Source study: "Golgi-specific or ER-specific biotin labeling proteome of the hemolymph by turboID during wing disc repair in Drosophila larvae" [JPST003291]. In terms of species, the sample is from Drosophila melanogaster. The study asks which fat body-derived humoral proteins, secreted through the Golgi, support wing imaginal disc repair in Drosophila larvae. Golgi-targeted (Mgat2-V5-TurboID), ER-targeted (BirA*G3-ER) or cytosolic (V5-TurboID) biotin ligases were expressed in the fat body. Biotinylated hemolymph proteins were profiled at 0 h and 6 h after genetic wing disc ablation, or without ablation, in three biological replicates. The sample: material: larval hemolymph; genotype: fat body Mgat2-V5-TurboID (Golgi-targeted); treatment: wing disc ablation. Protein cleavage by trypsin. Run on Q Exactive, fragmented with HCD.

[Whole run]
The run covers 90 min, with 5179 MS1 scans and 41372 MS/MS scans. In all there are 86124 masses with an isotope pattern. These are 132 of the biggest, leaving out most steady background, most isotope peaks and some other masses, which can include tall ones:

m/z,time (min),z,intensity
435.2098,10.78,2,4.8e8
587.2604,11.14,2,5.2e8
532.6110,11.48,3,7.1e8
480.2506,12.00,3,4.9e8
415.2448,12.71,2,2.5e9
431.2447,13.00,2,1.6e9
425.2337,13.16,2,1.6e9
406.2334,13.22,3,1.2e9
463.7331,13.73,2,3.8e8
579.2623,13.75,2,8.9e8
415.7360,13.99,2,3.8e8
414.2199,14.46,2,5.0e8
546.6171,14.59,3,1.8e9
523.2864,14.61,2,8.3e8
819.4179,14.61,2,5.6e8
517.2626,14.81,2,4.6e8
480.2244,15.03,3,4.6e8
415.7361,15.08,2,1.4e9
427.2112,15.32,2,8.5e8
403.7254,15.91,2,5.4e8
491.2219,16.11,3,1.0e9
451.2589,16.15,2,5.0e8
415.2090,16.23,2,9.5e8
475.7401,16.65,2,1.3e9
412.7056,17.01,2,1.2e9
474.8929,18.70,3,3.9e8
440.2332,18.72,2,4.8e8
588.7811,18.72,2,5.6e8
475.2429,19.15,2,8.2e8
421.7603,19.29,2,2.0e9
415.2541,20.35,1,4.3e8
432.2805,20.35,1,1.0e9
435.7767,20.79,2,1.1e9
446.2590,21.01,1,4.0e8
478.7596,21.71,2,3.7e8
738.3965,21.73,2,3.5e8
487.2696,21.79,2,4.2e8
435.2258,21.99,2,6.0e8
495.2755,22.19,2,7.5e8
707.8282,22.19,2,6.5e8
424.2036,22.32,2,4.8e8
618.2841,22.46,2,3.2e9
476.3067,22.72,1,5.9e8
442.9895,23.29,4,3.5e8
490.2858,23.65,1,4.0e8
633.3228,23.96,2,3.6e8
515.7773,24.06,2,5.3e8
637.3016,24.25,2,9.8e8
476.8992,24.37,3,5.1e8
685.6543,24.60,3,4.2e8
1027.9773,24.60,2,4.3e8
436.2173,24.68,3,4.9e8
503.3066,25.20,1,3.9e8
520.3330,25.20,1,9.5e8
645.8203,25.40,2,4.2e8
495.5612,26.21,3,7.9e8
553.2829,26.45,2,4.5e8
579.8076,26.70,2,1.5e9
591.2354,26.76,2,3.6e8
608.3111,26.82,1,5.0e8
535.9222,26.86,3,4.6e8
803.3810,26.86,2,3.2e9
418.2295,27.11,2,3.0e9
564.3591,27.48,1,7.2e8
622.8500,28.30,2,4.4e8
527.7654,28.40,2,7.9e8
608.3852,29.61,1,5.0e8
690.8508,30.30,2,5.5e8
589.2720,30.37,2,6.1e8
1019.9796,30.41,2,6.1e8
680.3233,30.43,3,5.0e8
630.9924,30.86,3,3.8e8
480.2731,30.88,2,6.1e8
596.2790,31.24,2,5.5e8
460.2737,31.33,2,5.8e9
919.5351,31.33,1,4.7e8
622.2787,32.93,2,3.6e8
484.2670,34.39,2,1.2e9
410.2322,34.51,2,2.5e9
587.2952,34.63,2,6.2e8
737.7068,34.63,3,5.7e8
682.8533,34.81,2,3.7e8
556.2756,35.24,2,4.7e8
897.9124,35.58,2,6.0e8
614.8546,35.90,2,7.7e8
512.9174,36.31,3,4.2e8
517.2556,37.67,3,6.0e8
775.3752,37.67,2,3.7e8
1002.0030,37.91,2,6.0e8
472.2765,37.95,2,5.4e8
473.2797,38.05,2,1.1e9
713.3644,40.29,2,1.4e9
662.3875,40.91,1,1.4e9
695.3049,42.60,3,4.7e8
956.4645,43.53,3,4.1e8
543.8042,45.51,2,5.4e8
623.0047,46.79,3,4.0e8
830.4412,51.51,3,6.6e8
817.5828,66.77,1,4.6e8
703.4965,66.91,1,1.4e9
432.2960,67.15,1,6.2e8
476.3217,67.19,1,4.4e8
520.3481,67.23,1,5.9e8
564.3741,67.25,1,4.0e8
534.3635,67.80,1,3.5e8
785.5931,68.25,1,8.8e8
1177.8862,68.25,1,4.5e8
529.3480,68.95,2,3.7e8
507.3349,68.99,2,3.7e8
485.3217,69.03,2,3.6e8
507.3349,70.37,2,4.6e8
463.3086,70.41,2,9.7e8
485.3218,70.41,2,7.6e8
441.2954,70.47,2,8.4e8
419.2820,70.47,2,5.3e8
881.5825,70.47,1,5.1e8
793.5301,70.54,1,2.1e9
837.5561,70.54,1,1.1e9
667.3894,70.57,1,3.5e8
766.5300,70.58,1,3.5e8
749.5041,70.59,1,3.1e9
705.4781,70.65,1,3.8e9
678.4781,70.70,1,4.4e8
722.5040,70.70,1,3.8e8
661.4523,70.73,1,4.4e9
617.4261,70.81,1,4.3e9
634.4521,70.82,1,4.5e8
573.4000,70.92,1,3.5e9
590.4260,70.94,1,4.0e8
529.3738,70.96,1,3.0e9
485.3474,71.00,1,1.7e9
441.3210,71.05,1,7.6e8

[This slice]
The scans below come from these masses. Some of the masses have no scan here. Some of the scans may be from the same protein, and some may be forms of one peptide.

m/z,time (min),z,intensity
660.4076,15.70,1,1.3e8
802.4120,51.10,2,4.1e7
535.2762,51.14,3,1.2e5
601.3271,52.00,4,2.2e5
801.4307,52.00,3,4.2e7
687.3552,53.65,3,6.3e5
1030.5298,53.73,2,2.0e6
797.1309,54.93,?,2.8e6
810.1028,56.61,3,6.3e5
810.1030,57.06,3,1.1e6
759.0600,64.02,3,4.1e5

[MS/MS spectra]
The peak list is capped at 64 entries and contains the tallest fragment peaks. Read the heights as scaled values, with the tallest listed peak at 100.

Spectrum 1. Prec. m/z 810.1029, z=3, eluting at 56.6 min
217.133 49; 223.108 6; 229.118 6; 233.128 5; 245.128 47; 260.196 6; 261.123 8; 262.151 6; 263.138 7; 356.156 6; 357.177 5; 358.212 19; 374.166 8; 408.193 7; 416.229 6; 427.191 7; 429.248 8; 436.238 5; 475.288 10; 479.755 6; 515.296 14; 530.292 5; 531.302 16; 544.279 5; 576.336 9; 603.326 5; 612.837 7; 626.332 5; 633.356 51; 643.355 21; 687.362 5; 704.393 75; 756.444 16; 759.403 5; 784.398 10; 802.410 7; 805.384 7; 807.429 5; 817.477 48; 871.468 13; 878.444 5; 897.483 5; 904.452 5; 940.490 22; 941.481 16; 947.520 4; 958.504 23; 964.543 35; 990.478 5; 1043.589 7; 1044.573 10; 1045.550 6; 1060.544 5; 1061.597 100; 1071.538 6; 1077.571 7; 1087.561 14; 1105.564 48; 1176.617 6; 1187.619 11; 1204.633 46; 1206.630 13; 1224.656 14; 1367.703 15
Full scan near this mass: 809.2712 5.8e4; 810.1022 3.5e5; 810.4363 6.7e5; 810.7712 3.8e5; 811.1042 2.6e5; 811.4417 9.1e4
Matched peaks:
m/z 260.196: y2+ +IK
m/z 475.288: y4+ +NT
m/z 576.336: y5+ +T
m/z 633.356: y6+ +G
m/z 704.393: y7+ +A
m/z 817.477: y8+ +I
m/z 964.543: y9+ +F
m/z 1061.597: y10+ +P
m/z 531.302: y10++
m/z 1224.656: y11+ +Y
m/z 612.837: y11++
m/z 416.229: b3+ +[+26.0157]-KNF
m/z 515.296: b4+ +V
m/z 643.355: b5+ +Q
m/z 756.444: b6+ +I
m/z 871.468: b7+ +D
m/z 436.238: b7++
m/z 958.504: b8+ +S
m/z 479.755: b8++
m/z 1105.564: b9+ +F
m/z 1204.633: b10+ +V
m/z 1367.703: b11+ +Y
m/z 687.362: y7-NH3+
m/z 947.520: y9-NH3+
m/z 1043.589: y10-H2O+
m/z 1044.573: y10-NH3+
m/z 626.332: b5-NH3+
m/z 940.490: b8-H2O+
m/z 941.481: b8-NH3+
m/z 1087.561: b9-H2O+
m/z 544.279: b9-H2O++
m/z 1187.619: b10-NH3+
m/z 1077.571: a9+
m/z 217.133: internal-PF-CO
m/z 229.118: internal-ID
m/z 233.128: internal-YP-CO
m/z 245.128: internal-PF
m/z 261.123: internal-YP
m/z 263.138: internal-VY
m/z 357.177: internal-QID
m/z 358.212: internal-PFI
m/z 374.166: internal-GTNT
m/z 408.193: internal-YPF
m/z 429.248: internal-PFIA
ID: [+26.0157]-KNFVQIDSFVYPFIAGTNTIK - likely
Protein: Larval serum protein 1 gamma chain (Lsp1gamma, P11997), if the peptide is right

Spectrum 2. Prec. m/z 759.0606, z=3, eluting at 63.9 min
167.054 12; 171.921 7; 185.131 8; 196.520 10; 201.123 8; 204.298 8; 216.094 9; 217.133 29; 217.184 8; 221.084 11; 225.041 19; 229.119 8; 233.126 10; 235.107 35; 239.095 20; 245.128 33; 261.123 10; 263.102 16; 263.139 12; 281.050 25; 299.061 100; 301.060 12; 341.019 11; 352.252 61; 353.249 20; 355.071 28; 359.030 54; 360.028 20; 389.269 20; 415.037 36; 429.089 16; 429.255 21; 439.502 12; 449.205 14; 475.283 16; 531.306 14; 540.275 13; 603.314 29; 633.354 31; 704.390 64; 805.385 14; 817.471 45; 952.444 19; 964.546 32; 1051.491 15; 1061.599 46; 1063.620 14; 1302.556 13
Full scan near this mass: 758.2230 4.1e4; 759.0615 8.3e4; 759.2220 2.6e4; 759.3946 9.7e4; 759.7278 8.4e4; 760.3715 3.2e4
Matched peaks:
m/z 475.283: y4+
m/z 633.354: y6+ +GT
m/z 704.390: y7+ +A
m/z 817.471: y8+ +I
m/z 964.546: y9+ +F
m/z 1061.599: y10+ +P
m/z 531.306: y10++
m/z 263.102: b2+ +N[+0.9840]F
m/z 603.314: b5+ +VQI
m/z 805.385: b7+ +DS
m/z 952.444: b8+ +F
m/z 1051.491: b9+ +V
m/z 235.107: a2+
m/z 449.205: internal-DSFV
ID: N[+0.9840]FVQIDSFVYPFIAGTNTIK - probable
Protein: Larval serum protein 1 gamma chain (Lsp1gamma, P11997)

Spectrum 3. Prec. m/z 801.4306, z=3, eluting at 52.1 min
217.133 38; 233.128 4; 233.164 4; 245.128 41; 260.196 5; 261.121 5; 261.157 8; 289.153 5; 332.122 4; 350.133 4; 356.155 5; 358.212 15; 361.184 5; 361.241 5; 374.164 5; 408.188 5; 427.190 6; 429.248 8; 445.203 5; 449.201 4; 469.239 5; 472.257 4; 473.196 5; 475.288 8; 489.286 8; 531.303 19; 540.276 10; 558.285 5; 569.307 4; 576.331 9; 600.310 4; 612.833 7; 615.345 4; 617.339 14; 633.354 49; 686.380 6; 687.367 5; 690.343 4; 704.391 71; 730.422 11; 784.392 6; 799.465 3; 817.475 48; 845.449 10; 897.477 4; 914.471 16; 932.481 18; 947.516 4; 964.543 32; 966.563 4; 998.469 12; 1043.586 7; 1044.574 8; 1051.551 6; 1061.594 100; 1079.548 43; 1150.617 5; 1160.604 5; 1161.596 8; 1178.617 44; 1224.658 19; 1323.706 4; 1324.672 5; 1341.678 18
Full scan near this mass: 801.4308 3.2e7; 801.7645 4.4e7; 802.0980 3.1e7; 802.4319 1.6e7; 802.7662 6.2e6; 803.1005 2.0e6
Against scan 2, this peptide measures about 127.11 Da heavier. The peaks in common include scan 2's y4+, y6+, y7+, y8+, y9+, y10+ and y10++. Moved by the same mass: scan 2's b5+ to 730.422 (b6+ here), b7+ to 932.481 (b8+ here), b8+ to 1079.548 (b9+ here), b9+ to 1178.617 (b10+ here).
Matched peaks:
m/z 260.196: y2+ +IK
m/z 361.241: y3+ +T
m/z 475.288: y4+ +N
m/z 576.331: y5+ +T
m/z 633.354: y6+ +G
m/z 704.391: y7+ +A
m/z 817.475: y8+ +I
m/z 964.543: y9+ +F
m/z 1061.594: y10+ +P
m/z 531.303: y10++
m/z 1224.658: y11+ +Y
m/z 612.833: y11++
m/z 617.339: b5+
m/z 730.422: b6+ +I
m/z 845.449: b7+ +D
m/z 932.481: b8+ +S
m/z 1079.548: b9+ +F
m/z 540.276: b9++
m/z 1178.617: b10+ +V
m/z 1341.678: b11+ +Y
m/z 615.345: y6-H2O+
m/z 686.380: y7-H2O+
m/z 687.367: y7-NH3+
m/z 799.465: y8-H2O+
m/z 947.516: y9-NH3+
m/z 1043.586: y10-H2O+
m/z 1044.574: y10-NH3+
m/z 472.257: b4-NH3+
m/z 600.310: b5-NH3+
m/z 914.471: b8-H2O+
m/z 1160.604: b10-H2O+
m/z 1161.596: b10-NH3+
m/z 784.392: b13-H2O++
m/z 1051.551: a9+
m/z 1150.617: a10+
m/z 217.133: internal-PF-CO
m/z 233.128: internal-YP-CO
m/z 233.164: internal-FI-CO
m/z 245.128: internal-PF
m/z 261.121: internal-YP
m/z 261.157: internal-FI
m/z 332.122: internal-DSF-H2O
m/z 350.133: internal-DSF
m/z 358.212: internal-PFI
m/z 361.184: internal-NFV
m/z 374.164: internal-GTNT
m/z 408.188: internal-YPF
m/z 429.248: internal-PFIA
m/z 449.201: internal-DSFV
ID: KNFVQIDSFVYPFIAGTNTIK - confident
Protein: Larval serum protein 1 gamma chain (Lsp1gamma, P11997)

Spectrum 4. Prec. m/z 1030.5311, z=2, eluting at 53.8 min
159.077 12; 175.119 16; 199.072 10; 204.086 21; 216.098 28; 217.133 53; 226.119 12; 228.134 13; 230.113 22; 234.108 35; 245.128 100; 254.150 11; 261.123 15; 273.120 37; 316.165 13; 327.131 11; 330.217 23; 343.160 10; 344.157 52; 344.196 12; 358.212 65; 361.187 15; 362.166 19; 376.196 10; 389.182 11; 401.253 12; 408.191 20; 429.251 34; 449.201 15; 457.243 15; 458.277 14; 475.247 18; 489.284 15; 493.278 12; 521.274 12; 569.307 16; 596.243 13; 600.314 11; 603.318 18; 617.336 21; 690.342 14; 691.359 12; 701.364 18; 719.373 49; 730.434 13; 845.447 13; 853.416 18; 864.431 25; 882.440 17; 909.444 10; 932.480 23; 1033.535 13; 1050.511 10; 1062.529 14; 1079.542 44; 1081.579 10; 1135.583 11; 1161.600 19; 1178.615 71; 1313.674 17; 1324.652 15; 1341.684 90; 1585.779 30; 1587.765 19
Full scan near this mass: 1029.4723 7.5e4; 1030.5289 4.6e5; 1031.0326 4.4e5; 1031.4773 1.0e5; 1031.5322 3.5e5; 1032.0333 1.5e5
Compared with scan 3, the neutral mass is about 342.22 Da lighter. Shared peaks include scan 3's b5+, b6+, b7+, b8+, b9+, b10+ and b11+. Moved by the same mass: that scan's y5+ to 234.108 (y2+ here), y7+ to 362.166 (y4+ here), y8+ to 475.247 (y5+ here), y10+ to 719.373 (y7+ here), y11+ to 882.440 (y8+ here).
Matched peaks:
m/z 234.108: y2+ +TN
m/z 362.166: y4+ +AG
m/z 475.247: y5+ +I
m/z 719.373: y7+ +PF
m/z 882.440: y8+ +Y
m/z 489.284: b4+
m/z 617.336: b5+ +Q
m/z 730.434: b6+ +I
m/z 845.447: b7+ +D
m/z 932.480: b8+ +S
m/z 1079.542: b9+ +F
m/z 1178.615: b10+ +V
m/z 1341.684: b11+ +Y
m/z 1585.779: b13+ +PF
m/z 216.098: y2-H2O+
m/z 273.120: y3-H2O+
m/z 344.157: y4-H2O+
m/z 457.243: y5-H2O+
m/z 701.364: y7-H2O+
m/z 864.431: y8-H2O+
m/z 226.119: b2-NH3+
m/z 600.314: b5-NH3+
m/z 1062.529: b9-NH3+
m/z 1161.600: b10-NH3+
m/z 1324.652: b11-NH3+
m/z 159.077: internal-GT
m/z 217.133: internal-PF-CO
m/z 228.134: internal-VQ
m/z 230.113: internal-AGT
m/z 245.128: internal-PF
m/z 261.123: internal-YP
m/z 358.212: internal-PFI
m/z 361.187: internal-NFV
m/z 408.191: internal-YPF
m/z 429.251: internal-PFIA
m/z 449.201: internal-DSFV
m/z 521.274: internal-YPFI
ID: KNFVQIDSFVYPFIAGTN - confident
Protein: Larval serum protein 1 gamma chain (Lsp1gamma, P11997)

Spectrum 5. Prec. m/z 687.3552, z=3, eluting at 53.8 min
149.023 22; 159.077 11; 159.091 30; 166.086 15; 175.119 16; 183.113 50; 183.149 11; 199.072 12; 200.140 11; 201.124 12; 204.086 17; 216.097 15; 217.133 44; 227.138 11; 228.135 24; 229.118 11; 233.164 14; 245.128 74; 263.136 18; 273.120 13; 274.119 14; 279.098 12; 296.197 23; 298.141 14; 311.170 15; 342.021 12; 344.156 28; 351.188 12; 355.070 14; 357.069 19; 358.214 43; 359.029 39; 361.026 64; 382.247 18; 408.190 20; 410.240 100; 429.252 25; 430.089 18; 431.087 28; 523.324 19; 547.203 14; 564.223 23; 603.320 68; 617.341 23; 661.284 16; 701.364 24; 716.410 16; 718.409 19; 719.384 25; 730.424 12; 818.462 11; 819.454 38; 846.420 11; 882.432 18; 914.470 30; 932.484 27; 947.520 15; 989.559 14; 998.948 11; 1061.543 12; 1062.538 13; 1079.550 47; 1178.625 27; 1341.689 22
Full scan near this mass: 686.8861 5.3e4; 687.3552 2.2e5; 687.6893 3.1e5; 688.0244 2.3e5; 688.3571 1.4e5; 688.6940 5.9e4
Same neutral mass as scan 4, at another charge and at about the same time. Recurring here: that scan's b5+, b6+, b8+, b9+, b10+, b11+, y7+ and y8+.
Matched peaks:
m/z 719.384: y7+
m/z 882.432: y8+ +Y
m/z 617.341: b5+
m/z 730.424: b6+ +I
m/z 932.484: b8+ +DS
m/z 1079.550: b9+ +F
m/z 1178.625: b10+ +V
m/z 1341.689: b11+ +Y
m/z 216.097: y2-H2O+
m/z 273.120: y3-H2O+
m/z 344.156: y4-H2O+
m/z 701.364: y7-H2O+
m/z 914.470: b8-H2O+
m/z 1061.543: b9-H2O+
m/z 1062.538: b9-NH3+
m/z 358.214: internal-PFI
m/z 408.190: internal-YPF
m/z 429.252: internal-PFIA
ID: KNFVQIDSFVYPFIAGTN - probable
Protein: Larval serum protein 1 gamma chain (Lsp1gamma, P11997)

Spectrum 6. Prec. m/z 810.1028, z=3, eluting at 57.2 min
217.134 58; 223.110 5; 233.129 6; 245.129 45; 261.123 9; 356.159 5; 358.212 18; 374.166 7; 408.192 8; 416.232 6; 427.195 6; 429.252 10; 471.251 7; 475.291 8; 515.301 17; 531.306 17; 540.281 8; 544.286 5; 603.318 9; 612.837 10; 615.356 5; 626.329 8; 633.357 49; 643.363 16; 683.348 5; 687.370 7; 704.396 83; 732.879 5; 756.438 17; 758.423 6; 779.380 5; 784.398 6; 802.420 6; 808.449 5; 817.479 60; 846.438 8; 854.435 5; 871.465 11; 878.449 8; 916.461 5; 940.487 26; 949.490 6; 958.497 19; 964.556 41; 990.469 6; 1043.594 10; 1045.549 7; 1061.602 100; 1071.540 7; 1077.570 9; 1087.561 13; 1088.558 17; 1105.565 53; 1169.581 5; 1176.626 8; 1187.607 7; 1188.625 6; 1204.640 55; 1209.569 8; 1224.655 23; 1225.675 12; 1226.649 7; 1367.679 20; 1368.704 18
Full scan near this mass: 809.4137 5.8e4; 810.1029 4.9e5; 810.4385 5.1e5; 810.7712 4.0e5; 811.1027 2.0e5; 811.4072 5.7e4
Against scan 3, the neutral mass is about 26.02 Da heavier. The peaks in common include that scan's y6+, y7+, y8+, y9+, y10+, y10++, y11+ and y11++. Moved by the same mass: scan 3's b5+ to 643.363, b6+ to 756.438, b7+ to 871.465, b8+ to 958.497, b9+ to 1105.565.
Matched peaks:
m/z 475.291: y4+
m/z 633.357: y6+ +GT
m/z 704.396: y7+ +A
m/z 817.479: y8+ +I
m/z 964.556: y9+ +F
m/z 1061.602: y10+ +P
m/z 531.306: y10++
m/z 1224.655: y11+ +Y
m/z 612.837: y11++
m/z 416.232: b3+ +[+26.0157]-KNF
m/z 515.301: b4+ +V
m/z 643.363: b5+ +Q
m/z 756.438: b6+ +I
m/z 871.465: b7+ +D
m/z 958.497: b8+ +S
m/z 1105.565: b9+ +F
m/z 1204.640: b10+ +V
m/z 1367.679: b11+ +Y
m/z 732.879: b12++ +P
m/z 615.356: y6-H2O+
m/z 687.370: y7-NH3+
m/z 1043.594: y10-H2O+
m/z 626.329: b5-NH3+
m/z 854.435: b7-NH3+
m/z 940.487: b8-H2O+
m/z 1087.561: b9-H2O+
m/z 1088.558: b9-NH3+
m/z 544.286: b9-H2O++
m/z 1187.607: b10-NH3+
m/z 1077.570: a9+
m/z 217.134: internal-PF-CO
m/z 233.129: internal-YP-CO
m/z 245.129: internal-PF
m/z 261.123: internal-YP
m/z 358.212: internal-PFI
m/z 374.166: internal-GTNT
m/z 408.192: internal-YPF
m/z 429.252: internal-PFIA
ID: [+26.0157]-KNFVQIDSFVYPFIAGTNTIK - likely
Protein: Larval serum protein 1 gamma chain (Lsp1gamma, P11997), if the peptide is right

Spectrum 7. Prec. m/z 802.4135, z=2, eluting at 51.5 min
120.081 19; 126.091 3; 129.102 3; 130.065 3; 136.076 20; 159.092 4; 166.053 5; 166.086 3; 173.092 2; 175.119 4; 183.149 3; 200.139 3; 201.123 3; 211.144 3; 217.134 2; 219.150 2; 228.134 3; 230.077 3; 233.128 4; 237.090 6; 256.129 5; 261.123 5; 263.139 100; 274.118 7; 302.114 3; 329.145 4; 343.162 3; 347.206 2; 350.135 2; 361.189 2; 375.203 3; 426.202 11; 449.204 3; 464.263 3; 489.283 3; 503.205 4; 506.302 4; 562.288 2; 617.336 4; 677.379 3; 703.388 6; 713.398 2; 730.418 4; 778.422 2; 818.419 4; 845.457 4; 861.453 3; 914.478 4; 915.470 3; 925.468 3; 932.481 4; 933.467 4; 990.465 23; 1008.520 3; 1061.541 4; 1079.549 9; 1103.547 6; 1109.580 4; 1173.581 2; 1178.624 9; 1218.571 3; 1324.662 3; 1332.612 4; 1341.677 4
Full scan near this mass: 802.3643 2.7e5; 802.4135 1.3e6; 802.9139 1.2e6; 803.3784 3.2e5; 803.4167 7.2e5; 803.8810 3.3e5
Compared with scan 5, the neutral mass is about 456.23 Da lighter. Recurring here: scan 5's b5+, b6+, b8+, b9+, b10+ and b11+. Shifted by that mass: that scan's y8+ to 426.202 (y3+ here).
Matched peaks:
m/z 166.086: y1+ +F
m/z 263.139: y2+ +P
m/z 426.202: y3+ +Y
m/z 489.283: b4+
m/z 617.336: b5+ +Q
m/z 730.418: b6+ +I
m/z 845.457: b7+ +D
m/z 932.481: b8+ +S
m/z 1079.549: b9+ +F
m/z 1178.624: b10+ +V
m/z 1341.677: b11+ +Y
m/z 713.398: b6-NH3+
m/z 914.478: b8-H2O+
m/z 915.470: b8-NH3+
m/z 1061.541: b9-H2O+
m/z 1324.662: b11-NH3+
m/z 200.139: internal-VQ-CO
m/z 228.134: internal-VQ
m/z 233.128: internal-YP-CO
m/z 261.123: internal-YP
m/z 350.135: internal-DSF
m/z 361.189: internal-NFV
m/z 375.203: internal-FVQ
m/z 449.204: internal-DSFV
m/z 120.081: Imm-F
m/z 136.076: Imm-Y
ID: KNFVQIDSFVYPF - confident
Protein: Larval serum protein 1 gamma chain (Lsp1gamma, P11997)

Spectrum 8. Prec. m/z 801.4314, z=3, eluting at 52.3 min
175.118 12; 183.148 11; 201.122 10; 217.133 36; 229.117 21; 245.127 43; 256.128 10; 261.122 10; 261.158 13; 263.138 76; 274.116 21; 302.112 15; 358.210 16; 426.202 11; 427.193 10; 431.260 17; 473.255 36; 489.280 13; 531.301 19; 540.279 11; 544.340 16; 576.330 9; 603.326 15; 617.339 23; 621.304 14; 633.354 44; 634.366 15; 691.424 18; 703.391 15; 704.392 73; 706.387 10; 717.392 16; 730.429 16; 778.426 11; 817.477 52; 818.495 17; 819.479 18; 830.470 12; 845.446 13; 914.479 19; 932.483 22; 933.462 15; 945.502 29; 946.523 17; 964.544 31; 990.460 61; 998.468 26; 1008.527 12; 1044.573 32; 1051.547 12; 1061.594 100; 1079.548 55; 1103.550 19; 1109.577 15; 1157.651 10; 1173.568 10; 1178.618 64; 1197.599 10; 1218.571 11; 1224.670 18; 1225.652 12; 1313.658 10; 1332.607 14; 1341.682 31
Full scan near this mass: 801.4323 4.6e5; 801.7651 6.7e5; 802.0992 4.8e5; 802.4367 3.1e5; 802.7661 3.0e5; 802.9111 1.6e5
The same precursor as scan 3 and at about the same time. Shared peaks include that scan's y5+, y6+, y7+, y8+, y9+, y10+, y10++ and y11+.
Matched peaks:
m/z 576.330: y5+
m/z 633.354: y6+ +G
m/z 704.392: y7+ +A
m/z 817.477: y8+ +I
m/z 964.544: y9+ +F
m/z 1061.594: y10+ +P
m/z 531.301: y10++
m/z 1224.670: y11+ +Y
m/z 489.280: b4+
m/z 617.339: b5+ +Q
m/z 730.429: b6+ +I
m/z 845.446: b7+ +D
m/z 932.483: b8+ +S
m/z 1079.548: b9+ +F
m/z 540.279: b9++
m/z 1178.618: b10+ +V
m/z 1341.682: b11+ +Y
m/z 946.523: y9-H2O+
m/z 1044.573: y10-NH3+
m/z 914.479: b8-H2O+
m/z 201.122: internal-ID-CO
m/z 217.133: internal-PF-CO
m/z 229.117: internal-ID
m/z 245.127: internal-PF
m/z 261.122: internal-YP
m/z 261.158: internal-FI
m/z 263.138: internal-VY
m/z 358.210: internal-PFI
ID: KNFVQIDSFVYPFIAGTNTIK - confident
Protein: Larval serum protein 1 gamma chain (Lsp1gamma, P11997)

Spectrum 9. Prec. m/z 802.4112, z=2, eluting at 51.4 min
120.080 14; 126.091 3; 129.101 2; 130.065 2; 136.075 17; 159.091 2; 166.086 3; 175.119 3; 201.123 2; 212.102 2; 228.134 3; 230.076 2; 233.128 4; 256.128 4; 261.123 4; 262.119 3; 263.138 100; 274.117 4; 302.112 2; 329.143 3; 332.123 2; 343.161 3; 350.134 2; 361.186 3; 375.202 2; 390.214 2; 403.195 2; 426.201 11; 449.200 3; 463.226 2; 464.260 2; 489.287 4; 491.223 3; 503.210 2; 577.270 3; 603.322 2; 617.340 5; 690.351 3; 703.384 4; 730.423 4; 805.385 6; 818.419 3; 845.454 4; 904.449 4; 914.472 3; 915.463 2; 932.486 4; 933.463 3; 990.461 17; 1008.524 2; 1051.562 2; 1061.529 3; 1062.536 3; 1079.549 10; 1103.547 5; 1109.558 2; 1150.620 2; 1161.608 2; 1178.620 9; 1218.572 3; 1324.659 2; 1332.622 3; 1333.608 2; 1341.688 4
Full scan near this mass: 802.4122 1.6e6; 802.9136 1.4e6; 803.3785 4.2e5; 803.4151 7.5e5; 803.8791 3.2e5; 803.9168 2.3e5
Same precursor as scan 7 and at about the same time. Shared peaks include scan 7's b7+, b8+, b9+, b10+, b11+, y1+, y2+ and y3+.
Matched peaks:
m/z 166.086: y1+ +F
m/z 263.138: y2+ +P
m/z 426.201: y3+ +Y
m/z 390.214: b3+ +KNF
m/z 489.287: b4+ +V
m/z 617.340: b5+ +Q
m/z 730.423: b6+ +I
m/z 845.454: b7+ +D
m/z 932.486: b8+ +S
m/z 1079.549: b9+ +F
m/z 1178.620: b10+ +V
m/z 1341.688: b11+ +Y
m/z 914.472: b8-H2O+
m/z 915.463: b8-NH3+
m/z 1061.529: b9-H2O+
m/z 1062.536: b9-NH3+
m/z 1161.608: b10-NH3+
m/z 1324.659: b11-NH3+
m/z 1051.562: a9+
m/z 1150.620: a10+
m/z 228.134: internal-VQ
m/z 233.128: internal-YP-CO
m/z 261.123: internal-YP
m/z 262.119: internal-NF
m/z 332.123: internal-DSF-H2O
m/z 350.134: internal-DSF
m/z 361.186: internal-NFV
m/z 375.202: internal-FVQ
m/z 449.200: internal-DSFV
m/z 120.080: Imm-F
m/z 136.075: Imm-Y
ID: KNFVQIDSFVYPF - confident
Protein: Larval serum protein 1 gamma chain (Lsp1gamma, P11997)

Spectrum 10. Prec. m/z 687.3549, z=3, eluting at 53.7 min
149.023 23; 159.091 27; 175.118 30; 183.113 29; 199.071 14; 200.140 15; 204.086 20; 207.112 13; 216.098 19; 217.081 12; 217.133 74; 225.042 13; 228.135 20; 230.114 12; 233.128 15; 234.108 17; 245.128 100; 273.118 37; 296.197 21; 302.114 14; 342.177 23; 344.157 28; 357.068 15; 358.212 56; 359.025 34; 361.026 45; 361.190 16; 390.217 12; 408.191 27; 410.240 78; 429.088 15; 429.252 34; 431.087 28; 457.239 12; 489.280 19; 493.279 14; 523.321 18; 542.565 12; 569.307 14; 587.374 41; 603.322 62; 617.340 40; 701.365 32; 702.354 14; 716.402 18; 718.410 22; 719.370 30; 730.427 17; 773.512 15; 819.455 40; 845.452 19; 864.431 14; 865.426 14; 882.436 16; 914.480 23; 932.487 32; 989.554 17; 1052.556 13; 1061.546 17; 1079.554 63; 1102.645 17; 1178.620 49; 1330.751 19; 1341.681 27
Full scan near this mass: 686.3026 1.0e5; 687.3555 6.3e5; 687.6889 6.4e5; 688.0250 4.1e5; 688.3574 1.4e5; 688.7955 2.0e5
Same precursor as scan 5 and at about the same time. Recurring here: that scan's b5+, b6+, b8+, b9+, b10+, b11+, y7+ and y8+.
Matched peaks:
m/z 234.108: y2+ +TN
m/z 719.370: y7+
m/z 882.436: y8+ +Y
m/z 390.217: b3+ +KNF
m/z 489.280: b4+ +V
m/z 617.340: b5+ +Q
m/z 730.427: b6+ +I
m/z 845.452: b7+ +D
m/z 932.487: b8+ +S
m/z 1079.554: b9+ +F
m/z 1178.620: b10+ +V
m/z 1341.681: b11+ +Y
m/z 216.098: y2-H2O+
m/z 217.081: y2-NH3+
m/z 273.118: y3-H2O+
m/z 344.157: y4-H2O+
m/z 457.239: y5-H2O+
m/z 701.365: y7-H2O+
m/z 702.354: y7-NH3+
m/z 864.431: y8-H2O+
m/z 914.480: b8-H2O+
m/z 1061.546: b9-H2O+
m/z 230.114: internal-AGT
m/z 358.212: internal-PFI
m/z 361.190: internal-NFV
m/z 408.191: internal-YPF
m/z 429.252: internal-PFIA
ID: KNFVQIDSFVYPFIAGTN - confident
Protein: Larval serum protein 1 gamma chain (Lsp1gamma, P11997)

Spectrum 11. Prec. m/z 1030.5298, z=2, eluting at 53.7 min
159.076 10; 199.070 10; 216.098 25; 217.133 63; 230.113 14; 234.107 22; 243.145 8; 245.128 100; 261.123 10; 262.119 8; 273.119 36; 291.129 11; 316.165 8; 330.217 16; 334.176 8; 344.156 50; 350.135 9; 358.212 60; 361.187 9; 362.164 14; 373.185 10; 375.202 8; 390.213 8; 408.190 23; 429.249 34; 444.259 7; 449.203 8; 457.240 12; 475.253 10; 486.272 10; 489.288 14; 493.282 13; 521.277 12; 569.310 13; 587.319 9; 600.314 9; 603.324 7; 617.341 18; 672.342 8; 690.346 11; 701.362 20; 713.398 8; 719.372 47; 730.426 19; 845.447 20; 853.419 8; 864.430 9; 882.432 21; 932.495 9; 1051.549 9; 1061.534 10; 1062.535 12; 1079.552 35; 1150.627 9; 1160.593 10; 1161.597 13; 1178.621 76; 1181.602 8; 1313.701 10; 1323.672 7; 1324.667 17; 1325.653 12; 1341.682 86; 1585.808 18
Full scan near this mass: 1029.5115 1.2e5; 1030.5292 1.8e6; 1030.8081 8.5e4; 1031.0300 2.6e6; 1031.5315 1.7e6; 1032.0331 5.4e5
Same neutral mass as scan 5, at another charge and at about the same time. The peaks in common include that scan's b5+, b6+, b8+, b9+, b10+, b11+, y7+ and y8+.
Matched peaks:
m/z 234.107: y2+ +TN
m/z 291.129: y3+ +G
m/z 362.164: y4+ +A
m/z 475.253: y5+ +I
m/z 719.372: y7+ +PF
m/z 882.432: y8+ +Y
m/z 243.145: b2+ +KN
m/z 390.213: b3+ +F
m/z 489.288: b4+ +V
m/z 617.341: b5+ +Q
m/z 730.426: b6+ +I
m/z 845.447: b7+ +D
m/z 932.495: b8+ +S
m/z 1079.552: b9+ +F
m/z 1178.621: b10+ +V
m/z 1341.682: b11+ +Y
m/z 1585.808: b13+ +PF
m/z 216.098: y2-H2O+
m/z 273.119: y3-H2O+
m/z 344.156: y4-H2O+
m/z 457.240: y5-H2O+
m/z 701.362: y7-H2O+
m/z 864.430: y8-H2O+
m/z 373.185: b3-NH3+
m/z 600.314: b5-NH3+
m/z 713.398: b6-NH3+
m/z 1061.534: b9-H2O+
m/z 1062.535: b9-NH3+
m/z 1161.597: b10-NH3+
m/z 1323.672: b11-H2O+
m/z 1324.667: b11-NH3+
m/z 1150.627: a10+
m/z 159.076: internal-GT
m/z 217.133: internal-PF-CO
m/z 230.113: internal-AGT
m/z 245.128: internal-PF
m/z 261.123: internal-YP
m/z 262.119: internal-NF
m/z 316.165: internal-SFV-H2O
m/z 334.176: internal-SFV
m/z 350.135: internal-DSF
m/z 358.212: internal-PFI
m/z 361.187: internal-NFV
m/z 375.202: internal-FVQ
m/z 408.190: internal-YPF
m/z 429.249: internal-PFIA
m/z 449.203: internal-DSFV
m/z 486.272: internal-PFIAG
m/z 521.277: internal-YPFI
m/z 587.319: internal-PFIAGT
ID: KNFVQIDSFVYPFIAGTN - confident
Protein: Larval serum protein 1 gamma chain (Lsp1gamma, P11997)

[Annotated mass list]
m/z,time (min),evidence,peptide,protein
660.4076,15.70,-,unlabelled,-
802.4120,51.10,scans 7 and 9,KNFVQIDSFVYPF,Lsp1gamma
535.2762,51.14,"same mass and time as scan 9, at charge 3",KNFVQIDSFVYPF,Lsp1gamma
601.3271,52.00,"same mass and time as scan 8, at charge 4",KNFVQIDSFVYPFIAGTNTIK,Lsp1gamma
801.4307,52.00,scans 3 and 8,KNFVQIDSFVYPFIAGTNTIK,Lsp1gamma
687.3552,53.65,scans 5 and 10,KNFVQIDSFVYPFIAGTN,Lsp1gamma
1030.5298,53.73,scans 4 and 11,KNFVQIDSFVYPFIAGTN,Lsp1gamma
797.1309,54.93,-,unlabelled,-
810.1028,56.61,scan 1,[+26.0157]-KNFVQIDSFVYPFIAGTNTIK (uncertain),"Lsp1gamma, if the peptide is right"
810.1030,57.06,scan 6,[+26.0157]-KNFVQIDSFVYPFIAGTNTIK (uncertain),"Lsp1gamma, if the peptide is right"
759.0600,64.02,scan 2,N[+0.9840]FVQIDSFVYPFIAGTNTIK,Lsp1gamma

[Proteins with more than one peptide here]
- Scans 2, 3, 4, 5, 7, 8, 9, 10 and 11: 4 peptides of Larval serum protein 1 gamma chain (Lsp1gamma, P11997). These scans cover residues 602-622 of its 772 residues. Scans 1 and 6 may belong here too.